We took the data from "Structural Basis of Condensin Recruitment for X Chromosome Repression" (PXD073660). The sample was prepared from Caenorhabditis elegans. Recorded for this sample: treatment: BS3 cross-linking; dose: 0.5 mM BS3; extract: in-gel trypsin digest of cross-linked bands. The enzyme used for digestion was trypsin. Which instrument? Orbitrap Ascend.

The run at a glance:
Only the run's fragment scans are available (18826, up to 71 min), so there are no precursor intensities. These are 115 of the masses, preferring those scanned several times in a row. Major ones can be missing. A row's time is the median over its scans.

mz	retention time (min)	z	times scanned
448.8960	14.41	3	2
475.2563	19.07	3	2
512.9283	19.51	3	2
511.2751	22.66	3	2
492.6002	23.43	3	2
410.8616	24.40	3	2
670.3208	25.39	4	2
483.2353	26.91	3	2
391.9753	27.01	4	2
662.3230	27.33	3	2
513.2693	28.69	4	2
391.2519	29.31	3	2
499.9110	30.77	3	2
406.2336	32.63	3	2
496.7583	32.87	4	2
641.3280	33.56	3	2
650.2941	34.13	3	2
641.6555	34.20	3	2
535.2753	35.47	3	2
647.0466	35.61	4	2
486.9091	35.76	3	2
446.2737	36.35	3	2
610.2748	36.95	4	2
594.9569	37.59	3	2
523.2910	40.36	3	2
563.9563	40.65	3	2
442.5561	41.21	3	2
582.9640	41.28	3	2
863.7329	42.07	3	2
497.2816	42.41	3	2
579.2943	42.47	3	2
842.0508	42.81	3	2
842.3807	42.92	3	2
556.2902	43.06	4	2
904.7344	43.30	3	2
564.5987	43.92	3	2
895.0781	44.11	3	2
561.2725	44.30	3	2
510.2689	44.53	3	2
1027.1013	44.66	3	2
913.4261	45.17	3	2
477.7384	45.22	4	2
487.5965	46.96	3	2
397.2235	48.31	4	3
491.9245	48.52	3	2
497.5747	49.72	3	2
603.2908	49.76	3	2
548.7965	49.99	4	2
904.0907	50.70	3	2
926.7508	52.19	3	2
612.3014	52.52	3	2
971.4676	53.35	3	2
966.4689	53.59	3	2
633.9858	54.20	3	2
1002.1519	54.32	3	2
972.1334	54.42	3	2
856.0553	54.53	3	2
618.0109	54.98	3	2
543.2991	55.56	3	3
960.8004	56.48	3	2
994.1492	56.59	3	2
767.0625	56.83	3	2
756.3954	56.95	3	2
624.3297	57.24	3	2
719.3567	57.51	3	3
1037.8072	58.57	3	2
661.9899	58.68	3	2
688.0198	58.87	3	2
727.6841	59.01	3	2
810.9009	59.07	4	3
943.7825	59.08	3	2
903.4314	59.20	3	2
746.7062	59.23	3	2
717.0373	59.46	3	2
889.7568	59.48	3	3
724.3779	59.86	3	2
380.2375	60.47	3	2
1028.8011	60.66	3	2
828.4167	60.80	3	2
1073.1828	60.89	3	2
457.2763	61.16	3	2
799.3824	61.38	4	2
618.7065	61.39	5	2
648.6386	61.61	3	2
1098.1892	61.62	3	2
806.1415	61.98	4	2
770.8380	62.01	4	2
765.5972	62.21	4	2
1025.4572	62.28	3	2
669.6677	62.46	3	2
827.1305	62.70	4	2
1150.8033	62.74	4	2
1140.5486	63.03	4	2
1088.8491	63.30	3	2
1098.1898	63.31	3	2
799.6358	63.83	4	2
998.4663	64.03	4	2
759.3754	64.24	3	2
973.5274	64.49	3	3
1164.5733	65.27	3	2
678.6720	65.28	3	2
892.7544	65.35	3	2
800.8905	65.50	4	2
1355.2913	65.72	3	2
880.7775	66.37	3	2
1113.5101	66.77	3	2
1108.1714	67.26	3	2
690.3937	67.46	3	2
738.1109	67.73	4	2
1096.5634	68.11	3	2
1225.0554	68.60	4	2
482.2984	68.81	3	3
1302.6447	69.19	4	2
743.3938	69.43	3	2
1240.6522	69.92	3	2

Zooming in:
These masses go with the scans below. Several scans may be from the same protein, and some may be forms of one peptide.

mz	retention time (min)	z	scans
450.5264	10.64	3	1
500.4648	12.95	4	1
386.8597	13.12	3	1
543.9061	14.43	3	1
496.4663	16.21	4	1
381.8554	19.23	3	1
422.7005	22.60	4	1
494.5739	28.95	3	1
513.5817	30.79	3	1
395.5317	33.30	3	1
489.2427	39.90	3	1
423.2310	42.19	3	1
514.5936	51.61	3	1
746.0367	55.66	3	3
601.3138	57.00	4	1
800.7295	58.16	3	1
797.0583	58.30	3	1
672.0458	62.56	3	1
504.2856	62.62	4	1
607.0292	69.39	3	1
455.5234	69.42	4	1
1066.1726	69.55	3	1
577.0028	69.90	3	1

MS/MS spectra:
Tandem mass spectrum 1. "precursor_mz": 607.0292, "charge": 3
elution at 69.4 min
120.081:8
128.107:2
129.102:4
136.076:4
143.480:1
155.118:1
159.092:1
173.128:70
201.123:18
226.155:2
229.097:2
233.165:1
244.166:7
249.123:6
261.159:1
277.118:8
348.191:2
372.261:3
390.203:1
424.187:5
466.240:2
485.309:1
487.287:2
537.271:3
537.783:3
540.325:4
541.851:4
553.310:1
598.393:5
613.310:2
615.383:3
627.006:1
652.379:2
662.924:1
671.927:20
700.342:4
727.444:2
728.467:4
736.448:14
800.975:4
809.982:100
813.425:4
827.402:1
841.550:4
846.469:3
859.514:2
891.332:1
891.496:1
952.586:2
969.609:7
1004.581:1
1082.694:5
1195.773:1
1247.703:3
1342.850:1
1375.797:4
Assigned peaks:
120.081 → imm. F
129.102 → y1-H2O+
173.128 → a2+
201.123 → b2+
226.155 → y2-H2O+
233.165 → internal FL-CO
244.166 → y2+
249.123 → internal FE-CO
261.159 → internal FL
277.118 → internal FE
348.191 → b3+
372.261 → y3+
390.203 → internal EFL
424.187 → internal FEF
485.309 → y8++
487.287 → y4+
537.271 → internal FEFL
540.325 → y13+++
541.851 → y9++
598.393 → y10++
615.383 → y5+
662.924 → y11-H2O++
671.927 → y11++
727.444 → y12-H2O++
728.467 → y6+
736.448 → y12++
800.975 → y13-H2O++
809.982 → y13++
841.550 → y7+
859.514 → y14++
952.586 → y8-NH3+
969.609 → y8+
1082.694 → y9+
1195.773 → y10+
1342.850 → y11+
ID: TVFEFLIQLLKDKPK (confident)
Probable second peptide in the scan: DSDC[+57.0215]LNWLLSFSGFR [z=3] - y4+ 466.240, y5+ 613.310, y6+ 700.342, y7+ 813.425, b7+ 891.332

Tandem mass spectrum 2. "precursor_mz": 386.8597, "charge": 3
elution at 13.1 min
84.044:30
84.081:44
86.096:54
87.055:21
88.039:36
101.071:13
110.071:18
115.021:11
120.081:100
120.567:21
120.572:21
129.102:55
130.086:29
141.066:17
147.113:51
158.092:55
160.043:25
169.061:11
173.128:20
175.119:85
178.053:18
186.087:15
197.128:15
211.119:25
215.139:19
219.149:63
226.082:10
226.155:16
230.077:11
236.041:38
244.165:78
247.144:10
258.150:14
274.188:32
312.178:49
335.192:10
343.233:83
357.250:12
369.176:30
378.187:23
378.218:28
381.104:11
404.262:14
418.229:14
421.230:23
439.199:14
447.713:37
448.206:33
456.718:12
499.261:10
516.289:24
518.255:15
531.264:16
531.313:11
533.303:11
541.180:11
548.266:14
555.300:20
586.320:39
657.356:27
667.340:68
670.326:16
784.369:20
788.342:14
Assigned peaks: none made
ID: unknown

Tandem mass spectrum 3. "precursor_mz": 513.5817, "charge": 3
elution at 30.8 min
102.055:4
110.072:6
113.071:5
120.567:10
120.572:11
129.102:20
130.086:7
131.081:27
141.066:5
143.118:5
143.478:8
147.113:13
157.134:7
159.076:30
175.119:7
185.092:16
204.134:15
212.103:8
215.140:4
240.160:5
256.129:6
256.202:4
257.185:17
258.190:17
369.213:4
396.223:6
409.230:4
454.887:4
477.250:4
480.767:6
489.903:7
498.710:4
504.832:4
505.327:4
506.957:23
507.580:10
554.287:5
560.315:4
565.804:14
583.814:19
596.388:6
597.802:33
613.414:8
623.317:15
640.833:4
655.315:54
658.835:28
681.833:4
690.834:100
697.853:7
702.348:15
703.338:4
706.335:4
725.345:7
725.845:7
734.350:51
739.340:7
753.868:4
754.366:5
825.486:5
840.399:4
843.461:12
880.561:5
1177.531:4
Assigned peaks:
129.102 → y1-H2O+
130.086 → y1-NH3+
131.081 → a2+
141.066 → b2-H2O+
147.113 → y1+
159.076 → b2+
212.103 → b3-H2O+
480.767 → y7++
489.903 → y12+++
507.580 → p-H2O+++
554.287 → y8++
565.804 → y9-CH4SO++
597.802 → y9++
623.317 → y10-CH4SO++
655.315 → y10++
658.835 → y11-CH4SO++
681.833 → y11-H2O++
690.834 → y11++
702.348 → y12-CH4SO++
725.345 → y12-H2O++
725.845 → y12-H2O++ isotope
734.350 → y12++
ID: ASADSM[+15.9949]ID[+57.0215]RVC[+57.0215]IK (tentative)

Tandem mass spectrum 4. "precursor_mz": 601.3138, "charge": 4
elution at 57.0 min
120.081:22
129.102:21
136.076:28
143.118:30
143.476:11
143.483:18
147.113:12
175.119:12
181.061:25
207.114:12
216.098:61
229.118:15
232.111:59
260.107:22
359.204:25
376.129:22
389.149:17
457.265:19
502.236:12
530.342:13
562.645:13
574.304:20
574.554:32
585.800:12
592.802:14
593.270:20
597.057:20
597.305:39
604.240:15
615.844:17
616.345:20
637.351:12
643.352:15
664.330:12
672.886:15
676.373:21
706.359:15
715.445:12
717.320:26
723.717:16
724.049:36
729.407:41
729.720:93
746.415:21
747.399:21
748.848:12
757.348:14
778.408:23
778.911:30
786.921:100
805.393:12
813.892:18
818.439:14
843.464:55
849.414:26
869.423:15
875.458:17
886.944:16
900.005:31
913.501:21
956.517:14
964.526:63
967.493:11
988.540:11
Assigned peaks:
129.102 → y1-H2O+
147.113 → y1+
216.098 → b2+
229.118 → internal VE
232.111 → internal C[+57.0215]V-CO
260.107 → internal C[+57.0215]V
376.129 → b3+
389.149 → internal C[+57.0215]VE
502.236 → internal C[+57.0215]VEL
562.645 → y14+++
597.057 → p-NH3++++
597.305 → p-NH3++++ isotope
604.240 → b5+
615.844 → y10++
616.345 → y10++ isotope
643.352 → y16+++
676.373 → y17+++
717.320 → b6+
729.407 → y12++
729.720 → y18+++
746.415 → y6+
778.408 → y13-NH3++
778.911 → y13-NH3++ isotope
786.921 → y13++
843.464 → y14++
875.458 → y7+
900.005 → y15++
964.526 → y16++
988.540 → y8+
ID: SQC[+57.0215]VELIDNINKIESE[+57.0215]GLRK (doubtful)

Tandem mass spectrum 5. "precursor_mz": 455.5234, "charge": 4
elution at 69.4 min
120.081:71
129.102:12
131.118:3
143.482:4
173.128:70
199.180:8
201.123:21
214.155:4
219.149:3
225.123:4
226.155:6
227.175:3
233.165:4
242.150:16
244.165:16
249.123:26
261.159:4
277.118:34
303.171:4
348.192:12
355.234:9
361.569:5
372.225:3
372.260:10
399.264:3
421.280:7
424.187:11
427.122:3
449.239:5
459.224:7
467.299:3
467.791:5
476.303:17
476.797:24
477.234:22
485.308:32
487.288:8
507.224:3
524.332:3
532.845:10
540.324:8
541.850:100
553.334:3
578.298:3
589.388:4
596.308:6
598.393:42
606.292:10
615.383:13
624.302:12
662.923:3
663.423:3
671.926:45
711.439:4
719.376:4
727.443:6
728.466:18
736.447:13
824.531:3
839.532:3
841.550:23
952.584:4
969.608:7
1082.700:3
The same neutral mass as scan 1, in a different charge state and at about the same time. Recurring here: that scan's y8+, y8++, y9+, y9++, y10++, y11++, y12++ and y13+++.
Assigned peaks:
120.081 → imm. F
129.102 → y1-H2O+
173.128 → a2+
199.180 → internal LI-CO
201.123 → b2+
214.155 → internal IQ-CO
226.155 → y2-H2O+
227.175 → internal LI
233.165 → internal FL-CO
242.150 → internal IQ
244.165 → y2+
249.123 → internal FE-CO
261.159 → internal FL
277.118 → internal FE
348.192 → b3+
355.234 → y3-NH3+
361.569 → y9+++
372.225 → internal KDK
372.260 → y3+
399.264 → y10+++
421.280 → y7++
424.187 → internal FEF
449.239 → a4+
459.224 → b4-H2O+
476.303 → y8-H2O++
476.797 → y8-NH3++
477.234 → b4+
485.308 → y8++
487.288 → y4+
532.845 → y9-H2O++
540.324 → y13+++
541.850 → y9++
589.388 → y10-H2O++
596.308 → a5+
598.393 → y10++
606.292 → b5-H2O+
615.383 → y5+
624.302 → b5+
662.923 → y11-H2O++
663.423 → y11-H2O++ isotope
671.926 → y11++
711.439 → y6-NH3+
719.376 → b6-H2O+
727.443 → y12-H2O++
728.466 → y6+
736.447 → y12++
824.531 → y7-NH3+
841.550 → y7+
952.584 → y8-NH3+
969.608 → y8+
1082.700 → y9+
ID: TVFEFLIQLLKDKPK (confident)

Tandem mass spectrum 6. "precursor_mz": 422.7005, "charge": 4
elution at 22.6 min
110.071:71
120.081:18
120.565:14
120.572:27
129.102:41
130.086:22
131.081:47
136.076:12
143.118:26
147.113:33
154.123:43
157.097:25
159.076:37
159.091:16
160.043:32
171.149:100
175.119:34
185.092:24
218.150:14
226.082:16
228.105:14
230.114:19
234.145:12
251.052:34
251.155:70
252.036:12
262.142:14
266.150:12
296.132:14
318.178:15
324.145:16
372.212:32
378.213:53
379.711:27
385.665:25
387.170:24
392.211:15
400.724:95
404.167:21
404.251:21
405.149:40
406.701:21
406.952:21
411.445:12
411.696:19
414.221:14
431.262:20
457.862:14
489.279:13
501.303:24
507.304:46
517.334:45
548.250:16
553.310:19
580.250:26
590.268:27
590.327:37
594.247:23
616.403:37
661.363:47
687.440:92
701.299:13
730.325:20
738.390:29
Assigned peaks:
110.071 → imm. H
120.081 → imm. F
129.102 → y1-H2O+
130.086 → y1-NH3+
147.113 → y1+
159.091 → imm. W
218.150 → y2+
251.155 → y5++
324.145 → b2+
404.251 → y4+
406.701 → p-CH4SO++++
406.952 → p-CH4SO++++ isotope
457.862 → b10+++
501.303 → y5+
594.247 → b8++
ID: HWSKFM[+15.9949]C[+57.0215]H[+57.0215]PSVAK (doubtful); HWSK[+57.0215]FM[+15.9949]C[+57.0215]HPSVAK (doubtful); [+57.0215]-HWSKFM[+15.9949]C[+57.0215]HPSVAK (doubtful)
These differ only in where the modification sits.

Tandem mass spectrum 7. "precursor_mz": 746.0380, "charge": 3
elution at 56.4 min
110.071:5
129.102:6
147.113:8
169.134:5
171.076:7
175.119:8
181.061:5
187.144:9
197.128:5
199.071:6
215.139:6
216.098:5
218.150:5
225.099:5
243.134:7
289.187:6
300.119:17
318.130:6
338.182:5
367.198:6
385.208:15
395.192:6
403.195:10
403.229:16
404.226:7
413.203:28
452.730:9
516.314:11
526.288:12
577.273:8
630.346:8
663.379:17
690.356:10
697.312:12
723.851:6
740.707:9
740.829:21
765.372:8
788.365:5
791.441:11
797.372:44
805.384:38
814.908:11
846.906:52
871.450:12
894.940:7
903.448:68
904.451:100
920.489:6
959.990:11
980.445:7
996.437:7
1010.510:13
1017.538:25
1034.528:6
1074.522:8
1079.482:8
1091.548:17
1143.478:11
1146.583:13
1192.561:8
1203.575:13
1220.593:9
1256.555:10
Assigned peaks:
110.071 → imm. H
175.119 → y1+
187.144 → internal TI-CO
197.128 → internal TI-H2O
199.071 → b2-H2O+
215.139 → internal TI
225.099 → internal SH
300.119 → b3-H2O+
318.130 → b3+
338.182 → internal LSH
404.226 → y3+
413.203 → b4-H2O+
526.288 → b5-H2O+
697.312 → y11++
740.829 → y12++
765.372 → y13-CH4SO++
788.365 → y13-H2O++
797.372 → y13++
814.908 → y14-CH4SO++
846.906 → y14++
871.450 → y15-CH4SO++
894.940 → y15-NH3++
903.448 → y15++
959.990 → y16++
996.437 → y8+
1010.510 → y17++
1079.482 → y9-CH4SO+
1143.478 → y9+
1192.561 → y10-CH4SO+
1256.555 → y10+
ID: ESTILVLSHLM[+15.9949]SNDM[+31.9898]IQTR (fairly confident)

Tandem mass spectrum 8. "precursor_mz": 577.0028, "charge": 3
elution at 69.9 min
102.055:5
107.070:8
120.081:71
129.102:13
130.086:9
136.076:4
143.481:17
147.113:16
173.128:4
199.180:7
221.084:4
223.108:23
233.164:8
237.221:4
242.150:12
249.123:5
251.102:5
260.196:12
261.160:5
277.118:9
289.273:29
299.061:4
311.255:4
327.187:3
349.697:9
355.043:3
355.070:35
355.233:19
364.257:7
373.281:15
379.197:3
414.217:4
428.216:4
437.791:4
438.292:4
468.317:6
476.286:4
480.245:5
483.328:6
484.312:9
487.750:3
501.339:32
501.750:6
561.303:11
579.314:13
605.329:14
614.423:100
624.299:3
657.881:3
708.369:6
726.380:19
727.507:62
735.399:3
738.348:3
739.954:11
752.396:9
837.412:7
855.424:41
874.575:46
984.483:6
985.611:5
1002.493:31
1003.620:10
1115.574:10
Assigned peaks:
102.055 → imm. E
120.081 → imm. F
129.102 → y1-H2O+
130.086 → y1-NH3+
136.076 → imm. Y
147.113 → y1+
223.108 → a2+
233.164 → internal FL-CO
242.150 → internal IQ
249.123 → internal FE-CO
251.102 → b2+
260.196 → y2+
261.160 → internal FL
277.118 → internal FE
355.233 → internal LIQ
364.257 → y6++
373.281 → y3+
379.197 → b3+
428.216 → b7++
437.791 → y7++
438.292 → y7++ isotope
468.317 → internal LIQL
476.286 → internal KTVF
480.245 → b4+
483.328 → y4-H2O+
484.312 → y4-NH3+
501.339 → y4+
501.750 → b8++
561.303 → b5-H2O+
579.314 → b5+
614.423 → y5+
708.369 → b6-H2O+
726.380 → b6+
727.507 → y6+
735.399 → b12++
739.954 → y12++
837.412 → b7-H2O+
855.424 → b7+
874.575 → y7+
984.483 → b8-H2O+
985.611 → y8-H2O+
1002.493 → b8+
1003.620 → y8+
1115.574 → b9+
ID: SYKTVFEFLIQLLK (confident)

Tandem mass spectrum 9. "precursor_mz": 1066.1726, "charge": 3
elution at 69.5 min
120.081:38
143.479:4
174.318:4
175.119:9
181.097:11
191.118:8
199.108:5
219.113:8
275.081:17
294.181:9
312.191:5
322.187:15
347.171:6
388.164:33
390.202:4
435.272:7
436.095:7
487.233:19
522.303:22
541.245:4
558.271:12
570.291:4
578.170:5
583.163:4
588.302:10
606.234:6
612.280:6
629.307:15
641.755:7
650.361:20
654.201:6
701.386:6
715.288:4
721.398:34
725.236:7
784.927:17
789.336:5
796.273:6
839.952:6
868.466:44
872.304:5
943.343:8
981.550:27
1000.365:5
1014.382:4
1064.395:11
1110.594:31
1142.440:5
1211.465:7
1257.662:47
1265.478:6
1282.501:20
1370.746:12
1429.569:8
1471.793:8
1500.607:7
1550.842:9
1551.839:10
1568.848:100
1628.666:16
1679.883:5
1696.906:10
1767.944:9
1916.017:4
Assigned peaks:
120.081 → imm. F
175.119 → y1+
181.097 → internal PT-H2O
191.118 → internal FA-CO
199.108 → internal PT
219.113 → internal FA
275.081 → b2+
294.181 → internal PTL-H2O
312.191 → internal PTL
322.187 → y2+
347.171 → internal FAQ
388.164 → b3+
390.202 → internal LFE
435.272 → y3+
436.095 → internal C[+57.0215]C[+57.0215]D
487.233 → b4+
522.303 → y4+
541.245 → b5-NH3+
558.271 → b5+
583.163 → internal C[+57.0215]C[+57.0215]DF
588.302 → internal PTLFE
612.280 → b6-NH3+
629.307 → b6+
650.361 → y5+
701.386 → internal PTLFEL
721.398 → y6+
784.927 → y13++
789.336 → b7+
839.952 → y14-H2O++
868.466 → y7+
981.550 → y8+
1064.395 → b9+
1110.594 → y9+
1211.465 → b10+
1257.662 → y10+
1265.478 → b11-NH3+
1282.501 → b11+
1370.746 → y11+
1429.569 → b12+
1471.793 → y12+
1500.607 → b13+
1550.842 → y13-H2O+
1551.839 → y13-H2O+ isotope
1568.848 → y13+
1628.666 → b14+
1679.883 → y14-NH3+
1696.906 → y14+
1767.944 → y15+
ID: C[+57.0215]NLVAAC[+57.0215]C[+57.0215]DFAFAQPTLFELFAQSLFR (confident)

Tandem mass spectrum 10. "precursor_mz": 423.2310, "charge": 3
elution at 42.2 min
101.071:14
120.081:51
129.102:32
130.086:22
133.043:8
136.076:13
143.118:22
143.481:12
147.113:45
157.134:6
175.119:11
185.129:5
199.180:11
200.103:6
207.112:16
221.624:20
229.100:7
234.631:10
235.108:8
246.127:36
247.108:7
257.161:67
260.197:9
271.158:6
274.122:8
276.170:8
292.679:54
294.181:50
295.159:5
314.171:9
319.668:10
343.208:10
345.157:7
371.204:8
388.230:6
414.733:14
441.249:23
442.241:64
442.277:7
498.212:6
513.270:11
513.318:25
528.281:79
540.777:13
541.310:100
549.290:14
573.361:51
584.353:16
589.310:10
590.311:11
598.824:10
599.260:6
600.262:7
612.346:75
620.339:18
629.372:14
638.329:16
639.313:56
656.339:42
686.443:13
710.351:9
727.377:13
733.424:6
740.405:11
Assigned peaks:
101.071 → imm. Q
120.081 → imm. F
129.102 → y1-H2O+
130.086 → y1-NH3+
143.118 → a2+
147.113 → y1+
200.103 → internal AQ
207.112 → internal SF-CO
221.624 → b4++
235.108 → internal SF
271.158 → b5++
276.170 → y2-H2O+
294.181 → y2+
319.668 → y5-H2O++
371.204 → internal VRD
441.249 → y3+
442.241 → b4+
513.318 → a5+
528.281 → y4+
540.777 → y9-NH3++
541.310 → b5+
549.290 → y9++
584.353 → a6+
590.311 → y10-NH3++
598.824 → y10++
612.346 → b6+
638.329 → y5-H2O+
639.313 → y5-NH3+
656.339 → y5+
710.351 → y6-NH3+
727.377 → y6+
740.405 → b7+
ID: AVRDVAQSFFK (confident)

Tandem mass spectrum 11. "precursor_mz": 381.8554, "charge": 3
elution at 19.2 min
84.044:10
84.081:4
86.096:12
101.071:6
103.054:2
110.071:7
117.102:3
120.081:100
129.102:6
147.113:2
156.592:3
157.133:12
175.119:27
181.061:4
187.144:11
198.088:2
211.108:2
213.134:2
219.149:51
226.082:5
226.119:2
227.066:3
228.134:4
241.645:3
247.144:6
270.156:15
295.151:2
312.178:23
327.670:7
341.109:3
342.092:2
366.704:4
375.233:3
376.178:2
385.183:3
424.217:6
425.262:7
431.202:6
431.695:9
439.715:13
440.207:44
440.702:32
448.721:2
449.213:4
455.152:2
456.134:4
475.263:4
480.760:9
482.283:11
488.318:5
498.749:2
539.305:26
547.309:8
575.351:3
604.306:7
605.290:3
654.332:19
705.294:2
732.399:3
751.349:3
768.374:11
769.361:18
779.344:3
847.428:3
Assigned peaks:
84.044 → imm. Q-NH3
86.096 → imm. L/I
101.071 → imm. Q
110.071 → imm. H
120.081 → imm. F
156.592 → y2++
175.119 → y1+
213.134 → y3++
219.149 → a2+
228.134 → internal VQ
241.645 → y4++
247.144 → b2+
270.156 → y5++
295.151 → y2-NH3+
312.178 → y2+
327.670 → y6++
376.178 → p-NH3+++
385.183 → y7++
425.262 → y3+
440.207 → y8-H2O++
440.702 → y8-NH3++
449.213 → y8++
482.283 → y4+
498.749 → y9++
539.305 → y5+
654.332 → y6+
751.349 → y7-H2O+
769.361 → y7+
ID: FVQN[+0.9840]DGGLHR (fairly confident)

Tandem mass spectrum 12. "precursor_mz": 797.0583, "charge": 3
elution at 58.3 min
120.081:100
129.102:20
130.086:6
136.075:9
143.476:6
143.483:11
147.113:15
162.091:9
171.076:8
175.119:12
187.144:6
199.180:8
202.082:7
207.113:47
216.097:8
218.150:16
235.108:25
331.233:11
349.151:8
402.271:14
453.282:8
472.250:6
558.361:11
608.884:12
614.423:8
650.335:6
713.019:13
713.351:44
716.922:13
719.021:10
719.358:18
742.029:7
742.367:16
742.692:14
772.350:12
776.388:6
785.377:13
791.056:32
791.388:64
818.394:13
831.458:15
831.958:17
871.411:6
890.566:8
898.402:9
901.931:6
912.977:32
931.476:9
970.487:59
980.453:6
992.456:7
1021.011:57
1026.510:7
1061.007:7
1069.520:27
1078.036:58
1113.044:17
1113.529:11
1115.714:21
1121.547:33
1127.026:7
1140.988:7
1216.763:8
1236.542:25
Assigned peaks:
120.081 → imm. F
129.102 → y1-H2O+
130.086 → y1-NH3+
136.075 → imm. Y
147.113 → y1+
202.082 → internal SN
207.113 → a2+
216.097 → internal NT
218.150 → y2+
235.108 → b2+
331.233 → y3+
349.151 → b3+
402.271 → y4+
558.361 → y10++
608.884 → y11++
614.423 → y6+
716.922 → y13++
719.021 → y19+++
719.358 → y19+++ isotope
791.056 → p-H2O+++
791.388 → p-NH3+++
831.458 → y15++
831.958 → y15++ isotope
890.566 → y8+
912.977 → y16++
970.487 → y17++
1021.011 → y18++
1069.520 → y19-NH3++
1078.036 → y19++
1115.714 → y10+
1121.547 → y20++
1216.763 → y11+
ID: FSNTDM[+31.9898]NDSETPKYLLVALAK (fairly confident)

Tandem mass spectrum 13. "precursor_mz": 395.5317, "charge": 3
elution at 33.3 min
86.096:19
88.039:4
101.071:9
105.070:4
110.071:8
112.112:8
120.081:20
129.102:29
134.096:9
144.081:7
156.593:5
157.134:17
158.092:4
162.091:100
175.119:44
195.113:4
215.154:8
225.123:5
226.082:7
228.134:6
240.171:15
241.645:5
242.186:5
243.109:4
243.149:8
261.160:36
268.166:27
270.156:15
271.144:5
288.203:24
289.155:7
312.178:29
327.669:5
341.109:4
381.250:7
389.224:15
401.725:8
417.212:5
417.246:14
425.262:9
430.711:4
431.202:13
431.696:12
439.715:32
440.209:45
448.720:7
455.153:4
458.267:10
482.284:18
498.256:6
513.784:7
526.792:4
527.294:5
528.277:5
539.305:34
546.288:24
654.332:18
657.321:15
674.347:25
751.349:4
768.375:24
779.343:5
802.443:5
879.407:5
Against scan 11, this peptide measures about 41.03 Da heavier. The peaks in common include that scan's y2++, y3+, y4+, y4++, y5+, y5++, y6+ and y6++.
Assigned peaks:
86.096 → imm. L/I
88.039 → imm. D
101.071 → imm. Q
110.071 → imm. H
120.081 → imm. F
156.593 → y2++
158.092 → y1-NH3+
162.091 → a1+
175.119 → y1+
228.134 → internal VQ
241.645 → y4++
243.109 → internal QN
261.160 → a2+
270.156 → y5++
271.144 → b2-H2O+
289.155 → b2+
312.178 → y2+
327.669 → y6++
417.212 → b3+
425.262 → y3+
439.715 → y8-H2O++
440.209 → y8-NH3++
448.720 → y8++
482.284 → y4+
498.256 → y9++
539.305 → y5+
654.332 → y6+
751.349 → y7-NH3+
768.375 → y7+
879.407 → y8-NH3+
ID: [+42.0106]-FVQNDGGLHR (fairly confident)

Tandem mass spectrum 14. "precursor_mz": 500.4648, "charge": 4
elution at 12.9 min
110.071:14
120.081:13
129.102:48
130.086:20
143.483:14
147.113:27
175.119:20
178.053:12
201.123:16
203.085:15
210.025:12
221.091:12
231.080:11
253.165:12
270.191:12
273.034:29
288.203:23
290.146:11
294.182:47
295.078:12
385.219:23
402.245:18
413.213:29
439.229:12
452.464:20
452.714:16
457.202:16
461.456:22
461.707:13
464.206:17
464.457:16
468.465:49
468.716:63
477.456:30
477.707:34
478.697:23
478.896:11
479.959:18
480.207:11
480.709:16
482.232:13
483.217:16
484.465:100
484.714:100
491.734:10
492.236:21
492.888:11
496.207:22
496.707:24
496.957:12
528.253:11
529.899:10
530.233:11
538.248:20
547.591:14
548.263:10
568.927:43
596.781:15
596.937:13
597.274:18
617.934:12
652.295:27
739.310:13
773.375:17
Assigned peaks:
110.071 → imm. H
120.081 → imm. F
129.102 → y1-H2O+
130.086 → y1-NH3+
147.113 → y1+
294.182 → y2+
295.078 → b2+
484.465 → p-CH4SO++++
484.714 → p-CH4SO++++ isotope
492.888 → y12+++
496.207 → p-NH3++++
528.253 → y9++
538.248 → y4+
568.927 → y14+++
596.781 → y10++
652.295 → y5+
ID: M[+31.9898]MVEHM[+15.9949]HSTSKNDEFK (tentative); MM[+31.9898]VEHM[+15.9949]HSTSKNDEFK (tentative)
These differ only in where the modification sits.

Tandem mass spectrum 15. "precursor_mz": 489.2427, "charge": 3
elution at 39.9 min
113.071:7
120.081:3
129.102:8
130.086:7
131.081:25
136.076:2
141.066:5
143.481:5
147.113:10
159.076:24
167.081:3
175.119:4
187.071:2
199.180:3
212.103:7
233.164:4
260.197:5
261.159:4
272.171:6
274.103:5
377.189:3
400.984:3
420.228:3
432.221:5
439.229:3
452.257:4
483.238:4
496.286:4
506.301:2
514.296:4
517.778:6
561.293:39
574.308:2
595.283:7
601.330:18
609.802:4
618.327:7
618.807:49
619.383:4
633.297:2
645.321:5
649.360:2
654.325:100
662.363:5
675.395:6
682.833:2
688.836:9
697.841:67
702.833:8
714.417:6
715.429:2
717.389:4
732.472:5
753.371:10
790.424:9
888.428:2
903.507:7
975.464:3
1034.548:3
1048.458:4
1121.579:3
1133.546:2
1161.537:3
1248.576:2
Assigned peaks:
129.102 → y1-H2O+
130.086 → y1-NH3+
131.081 → a2+
141.066 → b2-H2O+
147.113 → y1+
159.076 → b2+
187.071 → internal AD
212.103 → b3-H2O+
260.197 → y2+
274.103 → internal SAD
420.228 → y3+
452.257 → y7++
483.238 → p-H2O+++
517.778 → y8++
561.293 → y9++
609.802 → y10-H2O++
618.807 → y10++
645.321 → y11-H2O++
654.325 → y11++
675.395 → y5+
688.836 → y12-H2O++
697.841 → y12++
790.424 → y6+
903.507 → y7+
1034.548 → y8+
1121.579 → y9+
ID: ASADSMIDRVC[+57.0215]IK (confident)

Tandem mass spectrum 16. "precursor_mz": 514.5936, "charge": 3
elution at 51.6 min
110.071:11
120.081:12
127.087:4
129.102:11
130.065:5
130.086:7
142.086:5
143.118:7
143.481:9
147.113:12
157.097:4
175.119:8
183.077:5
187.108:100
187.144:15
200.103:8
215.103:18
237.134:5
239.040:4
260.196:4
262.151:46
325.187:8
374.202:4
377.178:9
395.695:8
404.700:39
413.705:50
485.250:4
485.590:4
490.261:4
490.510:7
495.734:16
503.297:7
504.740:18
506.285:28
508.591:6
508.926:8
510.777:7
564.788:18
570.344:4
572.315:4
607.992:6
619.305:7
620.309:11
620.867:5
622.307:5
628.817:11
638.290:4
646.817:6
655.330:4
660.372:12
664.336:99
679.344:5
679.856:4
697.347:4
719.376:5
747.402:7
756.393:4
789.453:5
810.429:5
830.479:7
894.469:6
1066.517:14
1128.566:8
Assigned peaks:
120.081 → imm. F
175.119 → y1+
187.108 → a2+
200.103 → internal AQ
215.103 → b2+
262.151 → y2+
374.202 → y6++
377.178 → y3+
490.261 → y4+
508.591 → p-H2O+++
508.926 → p-H2O+++ isotope
564.788 → y9++
619.305 → y5+
620.309 → y10-NH3++
628.817 → y10++
655.330 → y11-H2O++
664.336 → y11++
747.402 → y6+
894.469 → y7+
1128.566 → y9+
ID: DVAQSFFKELN[+0.9840]SR (confident)

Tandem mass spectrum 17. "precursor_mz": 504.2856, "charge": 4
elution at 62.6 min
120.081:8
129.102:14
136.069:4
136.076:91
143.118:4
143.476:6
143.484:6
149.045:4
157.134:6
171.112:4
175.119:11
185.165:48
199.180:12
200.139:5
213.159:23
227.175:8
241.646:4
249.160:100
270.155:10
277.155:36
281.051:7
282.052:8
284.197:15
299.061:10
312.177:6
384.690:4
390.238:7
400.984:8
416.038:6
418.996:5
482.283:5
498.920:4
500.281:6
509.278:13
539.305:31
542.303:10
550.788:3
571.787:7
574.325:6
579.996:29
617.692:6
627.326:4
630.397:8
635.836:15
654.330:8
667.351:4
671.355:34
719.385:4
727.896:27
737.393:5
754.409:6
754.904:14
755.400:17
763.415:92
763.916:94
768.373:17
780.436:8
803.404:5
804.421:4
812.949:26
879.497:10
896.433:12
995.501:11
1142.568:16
Compared with scan 13, the neutral mass is about 829.54 Da heavier. Recurring here: that scan's y1+, y2+, y4+, y4++, y5+, y5++, y6+ and y7+.
Assigned peaks:
120.081 → imm. F
136.076 → imm. Y
143.118 → internal VA-CO
171.112 → internal VA
175.119 → y1+
185.165 → internal LV-CO
199.180 → internal LL-CO
200.139 → internal AK
213.159 → internal LV
227.175 → internal LL
241.646 → y4++
249.160 → a2+
270.155 → y5++
277.155 → b2+
284.197 → internal LVA
312.177 → y2+
384.690 → y7++
390.238 → b3+
482.283 → y4+
509.278 → y14+++
539.305 → y5+
542.303 → y15+++
571.787 → y10++
579.996 → y16+++
617.692 → y17+++
627.326 → y11-NH3++
635.836 → y11++
654.330 → y6+
671.355 → y12++
719.385 → y13-NH3++
727.896 → y13++
754.409 → y14-H2O++
754.904 → y14-NH3++
755.400 → y14-NH3++ isotope
763.415 → y14++
763.916 → y14++ isotope
768.373 → y7+
812.949 → y15++
896.433 → y8+
995.501 → y9+
1142.568 → y10+
ID: YLLVALAKFVQNDGGLHR (confident)

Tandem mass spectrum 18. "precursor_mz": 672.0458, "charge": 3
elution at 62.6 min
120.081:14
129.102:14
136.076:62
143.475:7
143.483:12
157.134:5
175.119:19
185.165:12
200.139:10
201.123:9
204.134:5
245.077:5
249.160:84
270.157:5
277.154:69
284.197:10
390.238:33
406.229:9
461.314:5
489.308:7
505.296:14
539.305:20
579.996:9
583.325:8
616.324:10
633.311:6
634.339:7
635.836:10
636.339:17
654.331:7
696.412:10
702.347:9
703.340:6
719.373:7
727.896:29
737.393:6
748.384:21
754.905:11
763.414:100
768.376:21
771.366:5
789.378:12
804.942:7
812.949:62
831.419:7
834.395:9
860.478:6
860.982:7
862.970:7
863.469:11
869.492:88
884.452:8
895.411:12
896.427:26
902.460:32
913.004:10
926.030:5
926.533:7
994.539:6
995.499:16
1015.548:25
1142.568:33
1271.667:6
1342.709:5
The same neutral mass as scan 17, in a different charge state and at about the same time. Shared peaks include scan 17's y8+, y9+, y10+, y11++, y13++, y14++, y15++ and y16+++.
Assigned peaks:
120.081 → imm. F
136.076 → imm. Y
175.119 → y1+
200.139 → internal AK
249.160 → a2+
270.157 → y5++
277.154 → b2+
284.197 → internal LVA
390.238 → b3+
461.314 → a4+
489.308 → b4+
539.305 → y5+
579.996 → y16+++
635.836 → y11++
654.331 → y6+
727.896 → y13++
754.905 → y14-NH3++
763.414 → y14++
768.376 → y7+
812.949 → y15++
860.478 → y16-H2O++
860.982 → y16-NH3++
869.492 → y16++
896.427 → y8+
926.030 → y17++
926.533 → y17++ isotope
995.499 → y9+
1142.568 → y10+
ID: YLLVALAKFVQNDGGLHR (confident)

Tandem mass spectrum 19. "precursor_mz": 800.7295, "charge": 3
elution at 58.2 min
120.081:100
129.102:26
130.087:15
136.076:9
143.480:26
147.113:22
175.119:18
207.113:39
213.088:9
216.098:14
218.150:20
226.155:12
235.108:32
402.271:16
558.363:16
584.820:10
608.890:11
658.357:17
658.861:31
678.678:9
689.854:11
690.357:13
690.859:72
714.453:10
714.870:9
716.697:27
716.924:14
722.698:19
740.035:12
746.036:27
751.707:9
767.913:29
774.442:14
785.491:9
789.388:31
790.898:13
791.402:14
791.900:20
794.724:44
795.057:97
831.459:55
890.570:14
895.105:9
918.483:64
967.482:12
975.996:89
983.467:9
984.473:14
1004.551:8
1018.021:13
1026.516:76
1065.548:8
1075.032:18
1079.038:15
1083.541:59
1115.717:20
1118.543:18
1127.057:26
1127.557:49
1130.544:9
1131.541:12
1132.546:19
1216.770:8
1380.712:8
Assigned peaks: none made
ID: not identified

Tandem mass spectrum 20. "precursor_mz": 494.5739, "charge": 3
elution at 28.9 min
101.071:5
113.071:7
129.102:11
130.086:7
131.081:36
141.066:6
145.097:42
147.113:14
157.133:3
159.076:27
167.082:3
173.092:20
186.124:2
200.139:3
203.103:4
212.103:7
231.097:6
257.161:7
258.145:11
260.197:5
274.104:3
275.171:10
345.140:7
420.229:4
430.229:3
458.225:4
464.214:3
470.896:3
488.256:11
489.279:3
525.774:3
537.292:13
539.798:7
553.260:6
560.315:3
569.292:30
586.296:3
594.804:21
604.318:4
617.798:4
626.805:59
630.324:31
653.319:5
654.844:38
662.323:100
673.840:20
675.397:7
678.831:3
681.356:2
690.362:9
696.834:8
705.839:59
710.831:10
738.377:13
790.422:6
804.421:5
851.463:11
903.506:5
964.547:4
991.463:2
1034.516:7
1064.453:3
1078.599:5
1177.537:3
Against scan 15, this peptide measures about 15.99 Da heavier. Shared peaks include that scan's b2+, y1+, y2+, y3+, y5+, y6+ and y7+. Moved by the same mass, divided by the ion's charge: scan 15's y8++ to 525.774, y9++ to 569.292, y10++ to 626.805, y11++ to 662.323, y12++ to 705.839.
Assigned peaks:
129.102 → y1-H2O+
130.086 → y1-NH3+
131.081 → a2+
141.066 → b2-H2O+
147.113 → y1+
159.076 → b2+
212.103 → b3-H2O+
260.197 → y2+
274.104 → internal SAD
345.140 → b4+
420.229 → y3+
470.896 → y12+++
525.774 → y8++
537.292 → y9-CH4SO++
569.292 → y9++
594.804 → y10-CH4SO++
617.798 → y10-H2O++
626.805 → y10++
630.324 → y11-CH4SO++
653.319 → y11-H2O++
662.323 → y11++
673.840 → y12-CH4SO++
675.397 → y5+
696.834 → y12-H2O++
705.839 → y12++
790.422 → y6+
903.506 → y7+
ID: ASADSM[+15.9949]IDRVC[+57.0215]IK (confident)

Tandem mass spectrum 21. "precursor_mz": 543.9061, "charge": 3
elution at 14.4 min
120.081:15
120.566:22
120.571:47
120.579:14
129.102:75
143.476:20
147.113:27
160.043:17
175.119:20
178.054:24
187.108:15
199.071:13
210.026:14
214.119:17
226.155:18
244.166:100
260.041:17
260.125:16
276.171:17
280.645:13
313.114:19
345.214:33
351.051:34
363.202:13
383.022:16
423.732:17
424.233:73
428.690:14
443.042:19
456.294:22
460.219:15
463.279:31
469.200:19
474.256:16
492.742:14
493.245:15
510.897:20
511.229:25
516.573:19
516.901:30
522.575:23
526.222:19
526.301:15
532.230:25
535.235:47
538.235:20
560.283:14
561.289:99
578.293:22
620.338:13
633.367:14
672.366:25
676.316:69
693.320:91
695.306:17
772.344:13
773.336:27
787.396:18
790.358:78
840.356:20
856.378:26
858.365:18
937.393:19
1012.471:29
Assigned peaks:
120.081 → imm. F
129.102 → y1-H2O+
147.113 → y1+
226.155 → y2-H2O+
244.166 → y2+
276.171 → b2+
280.645 → b5-H2O++
345.214 → y3+
363.202 → b3+
460.219 → b4-NH3+
469.200 → y8++
474.256 → y4+
522.575 → p-CH4SO+++
538.235 → p-NH3+++
560.283 → b5-H2O+
561.289 → y5+
578.293 → b5+
676.316 → y6+
693.320 → b6+
772.344 → y7-H2O+
773.336 → y7-NH3+
790.358 → y7+
840.356 → b7+
937.393 → y8+
ID: KFSNTDM[+15.9949]NDSETPK (confident)

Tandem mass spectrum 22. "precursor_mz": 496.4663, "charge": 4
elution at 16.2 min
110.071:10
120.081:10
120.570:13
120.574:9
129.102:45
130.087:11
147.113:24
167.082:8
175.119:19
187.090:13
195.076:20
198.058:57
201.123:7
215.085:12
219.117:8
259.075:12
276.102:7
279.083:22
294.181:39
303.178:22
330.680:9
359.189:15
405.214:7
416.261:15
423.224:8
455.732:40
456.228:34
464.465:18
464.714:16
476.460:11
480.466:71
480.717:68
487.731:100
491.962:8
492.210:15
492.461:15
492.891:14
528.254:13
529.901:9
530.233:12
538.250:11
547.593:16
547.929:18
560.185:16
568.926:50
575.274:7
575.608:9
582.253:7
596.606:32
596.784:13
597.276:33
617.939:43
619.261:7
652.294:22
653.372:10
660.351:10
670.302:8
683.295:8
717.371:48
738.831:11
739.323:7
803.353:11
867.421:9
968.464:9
Assigned peaks:
110.071 → imm. H
120.081 → imm. F
129.102 → y1-H2O+
130.087 → y1-NH3+
147.113 → y1+
215.085 → b2-CH4SO+
279.083 → b2+
294.181 → y2+
405.214 → y3-H2O+
423.224 → y3+
480.466 → p-CH4SO++++
480.717 → p-CH4SO++++ isotope
491.962 → p-H2O++++
492.210 → p-NH3++++
492.461 → p-NH3++++ isotope
492.891 → y12+++
528.254 → y9++
538.250 → y4+
568.926 → y14+++
596.784 → y10++
652.294 → y5+
670.302 → y11++
738.831 → y12++
803.353 → y13++
867.421 → y7+
968.464 → y8+
ID: M[+15.9949]MVEHM[+15.9949]HSTSKNDEFK (tentative); MM[+15.9949]VEHM[+15.9949]HSTSKNDEFK (tentative)
These differ only in where the modification sits.

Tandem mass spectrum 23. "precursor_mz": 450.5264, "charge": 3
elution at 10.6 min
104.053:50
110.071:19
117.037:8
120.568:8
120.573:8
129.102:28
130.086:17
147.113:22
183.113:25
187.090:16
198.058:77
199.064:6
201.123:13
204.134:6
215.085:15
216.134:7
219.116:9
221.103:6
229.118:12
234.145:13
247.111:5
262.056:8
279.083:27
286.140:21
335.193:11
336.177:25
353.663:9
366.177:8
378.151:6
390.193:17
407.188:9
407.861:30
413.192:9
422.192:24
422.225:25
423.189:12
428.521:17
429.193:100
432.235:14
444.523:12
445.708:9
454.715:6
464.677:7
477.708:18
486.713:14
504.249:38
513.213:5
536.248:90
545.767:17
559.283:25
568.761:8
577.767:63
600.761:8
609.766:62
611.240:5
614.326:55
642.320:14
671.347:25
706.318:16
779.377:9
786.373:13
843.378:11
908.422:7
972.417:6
Assigned peaks:
104.053 → imm. M
110.071 → imm. H
129.102 → y1-H2O+
130.086 → y1-NH3+
147.113 → y1+
215.085 → b2-CH4SO+
216.134 → y2-H2O+
234.145 → y2+
279.083 → b2+
335.193 → y3+
353.663 → y6++
366.177 → internal VEH
378.151 → b3+
390.193 → y7-CH4SO++
422.192 → y7++
422.225 → y4+
429.193 → p-CH4SO+++
444.523 → p-H2O+++
454.715 → y8-CH4SO++
464.677 → b7++
477.708 → y8-H2O++
486.713 → y8++
504.249 → y9-CH4SO++
513.213 → internal M[+15.9949]VEH
536.248 → y9++
559.283 → y5+
577.767 → y10-CH4SO++
600.761 → y10-H2O++
609.766 → y10++
642.320 → y6-CH4SO+
706.318 → y6+
779.377 → y7-CH4SO+
843.378 → y7+
908.422 → y8-CH4SO+
972.417 → y8+
ID: MM[+15.9949]VEHM[+15.9949]HSTSK (fairly confident)

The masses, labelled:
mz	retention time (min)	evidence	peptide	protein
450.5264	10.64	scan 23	MM[+15.9949]VEHM[+15.9949]HSTSK	dpy-28
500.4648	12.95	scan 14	M[+31.9898]MVEHM[+15.9949]HSTSKNDEFK (site uncertain)	dpy-28
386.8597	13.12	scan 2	no label	-
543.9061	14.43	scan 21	KFSNTDM[+15.9949]NDSETPK	dpy-28
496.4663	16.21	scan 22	M[+15.9949]MVEHM[+15.9949]HSTSKNDEFK (site uncertain)	dpy-28
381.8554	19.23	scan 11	FVQN[+0.9840]DGGLHR	dpy-28
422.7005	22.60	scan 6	HWSKFM[+15.9949]C[+57.0215]H[+57.0215]PSVAK (only a guess)	dpy-28, if the peptide is right
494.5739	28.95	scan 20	ASADSM[+15.9949]IDRVC[+57.0215]IK	dpy-28
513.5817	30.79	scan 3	ASADSM[+15.9949]ID[+57.0215]RVC[+57.0215]IK (uncertain)	dpy-28, if the peptide is right
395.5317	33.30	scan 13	[+42.0106]-FVQNDGGLHR	dpy-28
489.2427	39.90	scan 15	ASADSMIDRVC[+57.0215]IK	dpy-28
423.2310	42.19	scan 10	AVRDVAQSFFK	dpy-28
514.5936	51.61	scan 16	DVAQSFFKELN[+0.9840]SR	dpy-28
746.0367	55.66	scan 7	ESTILVLSHLM[+15.9949]SNDM[+31.9898]IQTR	dpy-28
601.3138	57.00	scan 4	SQC[+57.0215]VELIDNINKIESE[+57.0215]GLRK (only a guess)	dpy-28, if the peptide is right
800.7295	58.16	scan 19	no label	-
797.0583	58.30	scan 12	FSNTDM[+31.9898]NDSETPKYLLVALAK	dpy-28
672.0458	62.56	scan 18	YLLVALAKFVQNDGGLHR	dpy-28
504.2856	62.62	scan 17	YLLVALAKFVQNDGGLHR	dpy-28
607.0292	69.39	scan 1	TVFEFLIQLLKDKPK	dpy-28
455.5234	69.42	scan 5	TVFEFLIQLLKDKPK	dpy-28
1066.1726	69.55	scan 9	C[+57.0215]NLVAAC[+57.0215]C[+57.0215]DFAFAQPTLFELFAQSLFR	dpy-28
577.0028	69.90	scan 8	SYKTVFEFLIQLLK	dpy-28

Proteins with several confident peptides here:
- Scans 1, 5, 7, 8, 9, 10, 11, 12, 13, 14, 15, 16, 17, 18, 20, 21, 22 and 23: 13 peptides of Condensin complex subunit 1 (dpy-28, Q9U2M1). These scans cover residues 1181-1207, 1218-1236, 1252-1267, 1293-1354 and 1377-1392 of its 1499 residues. Scans 3, 4 and 6 may belong here too.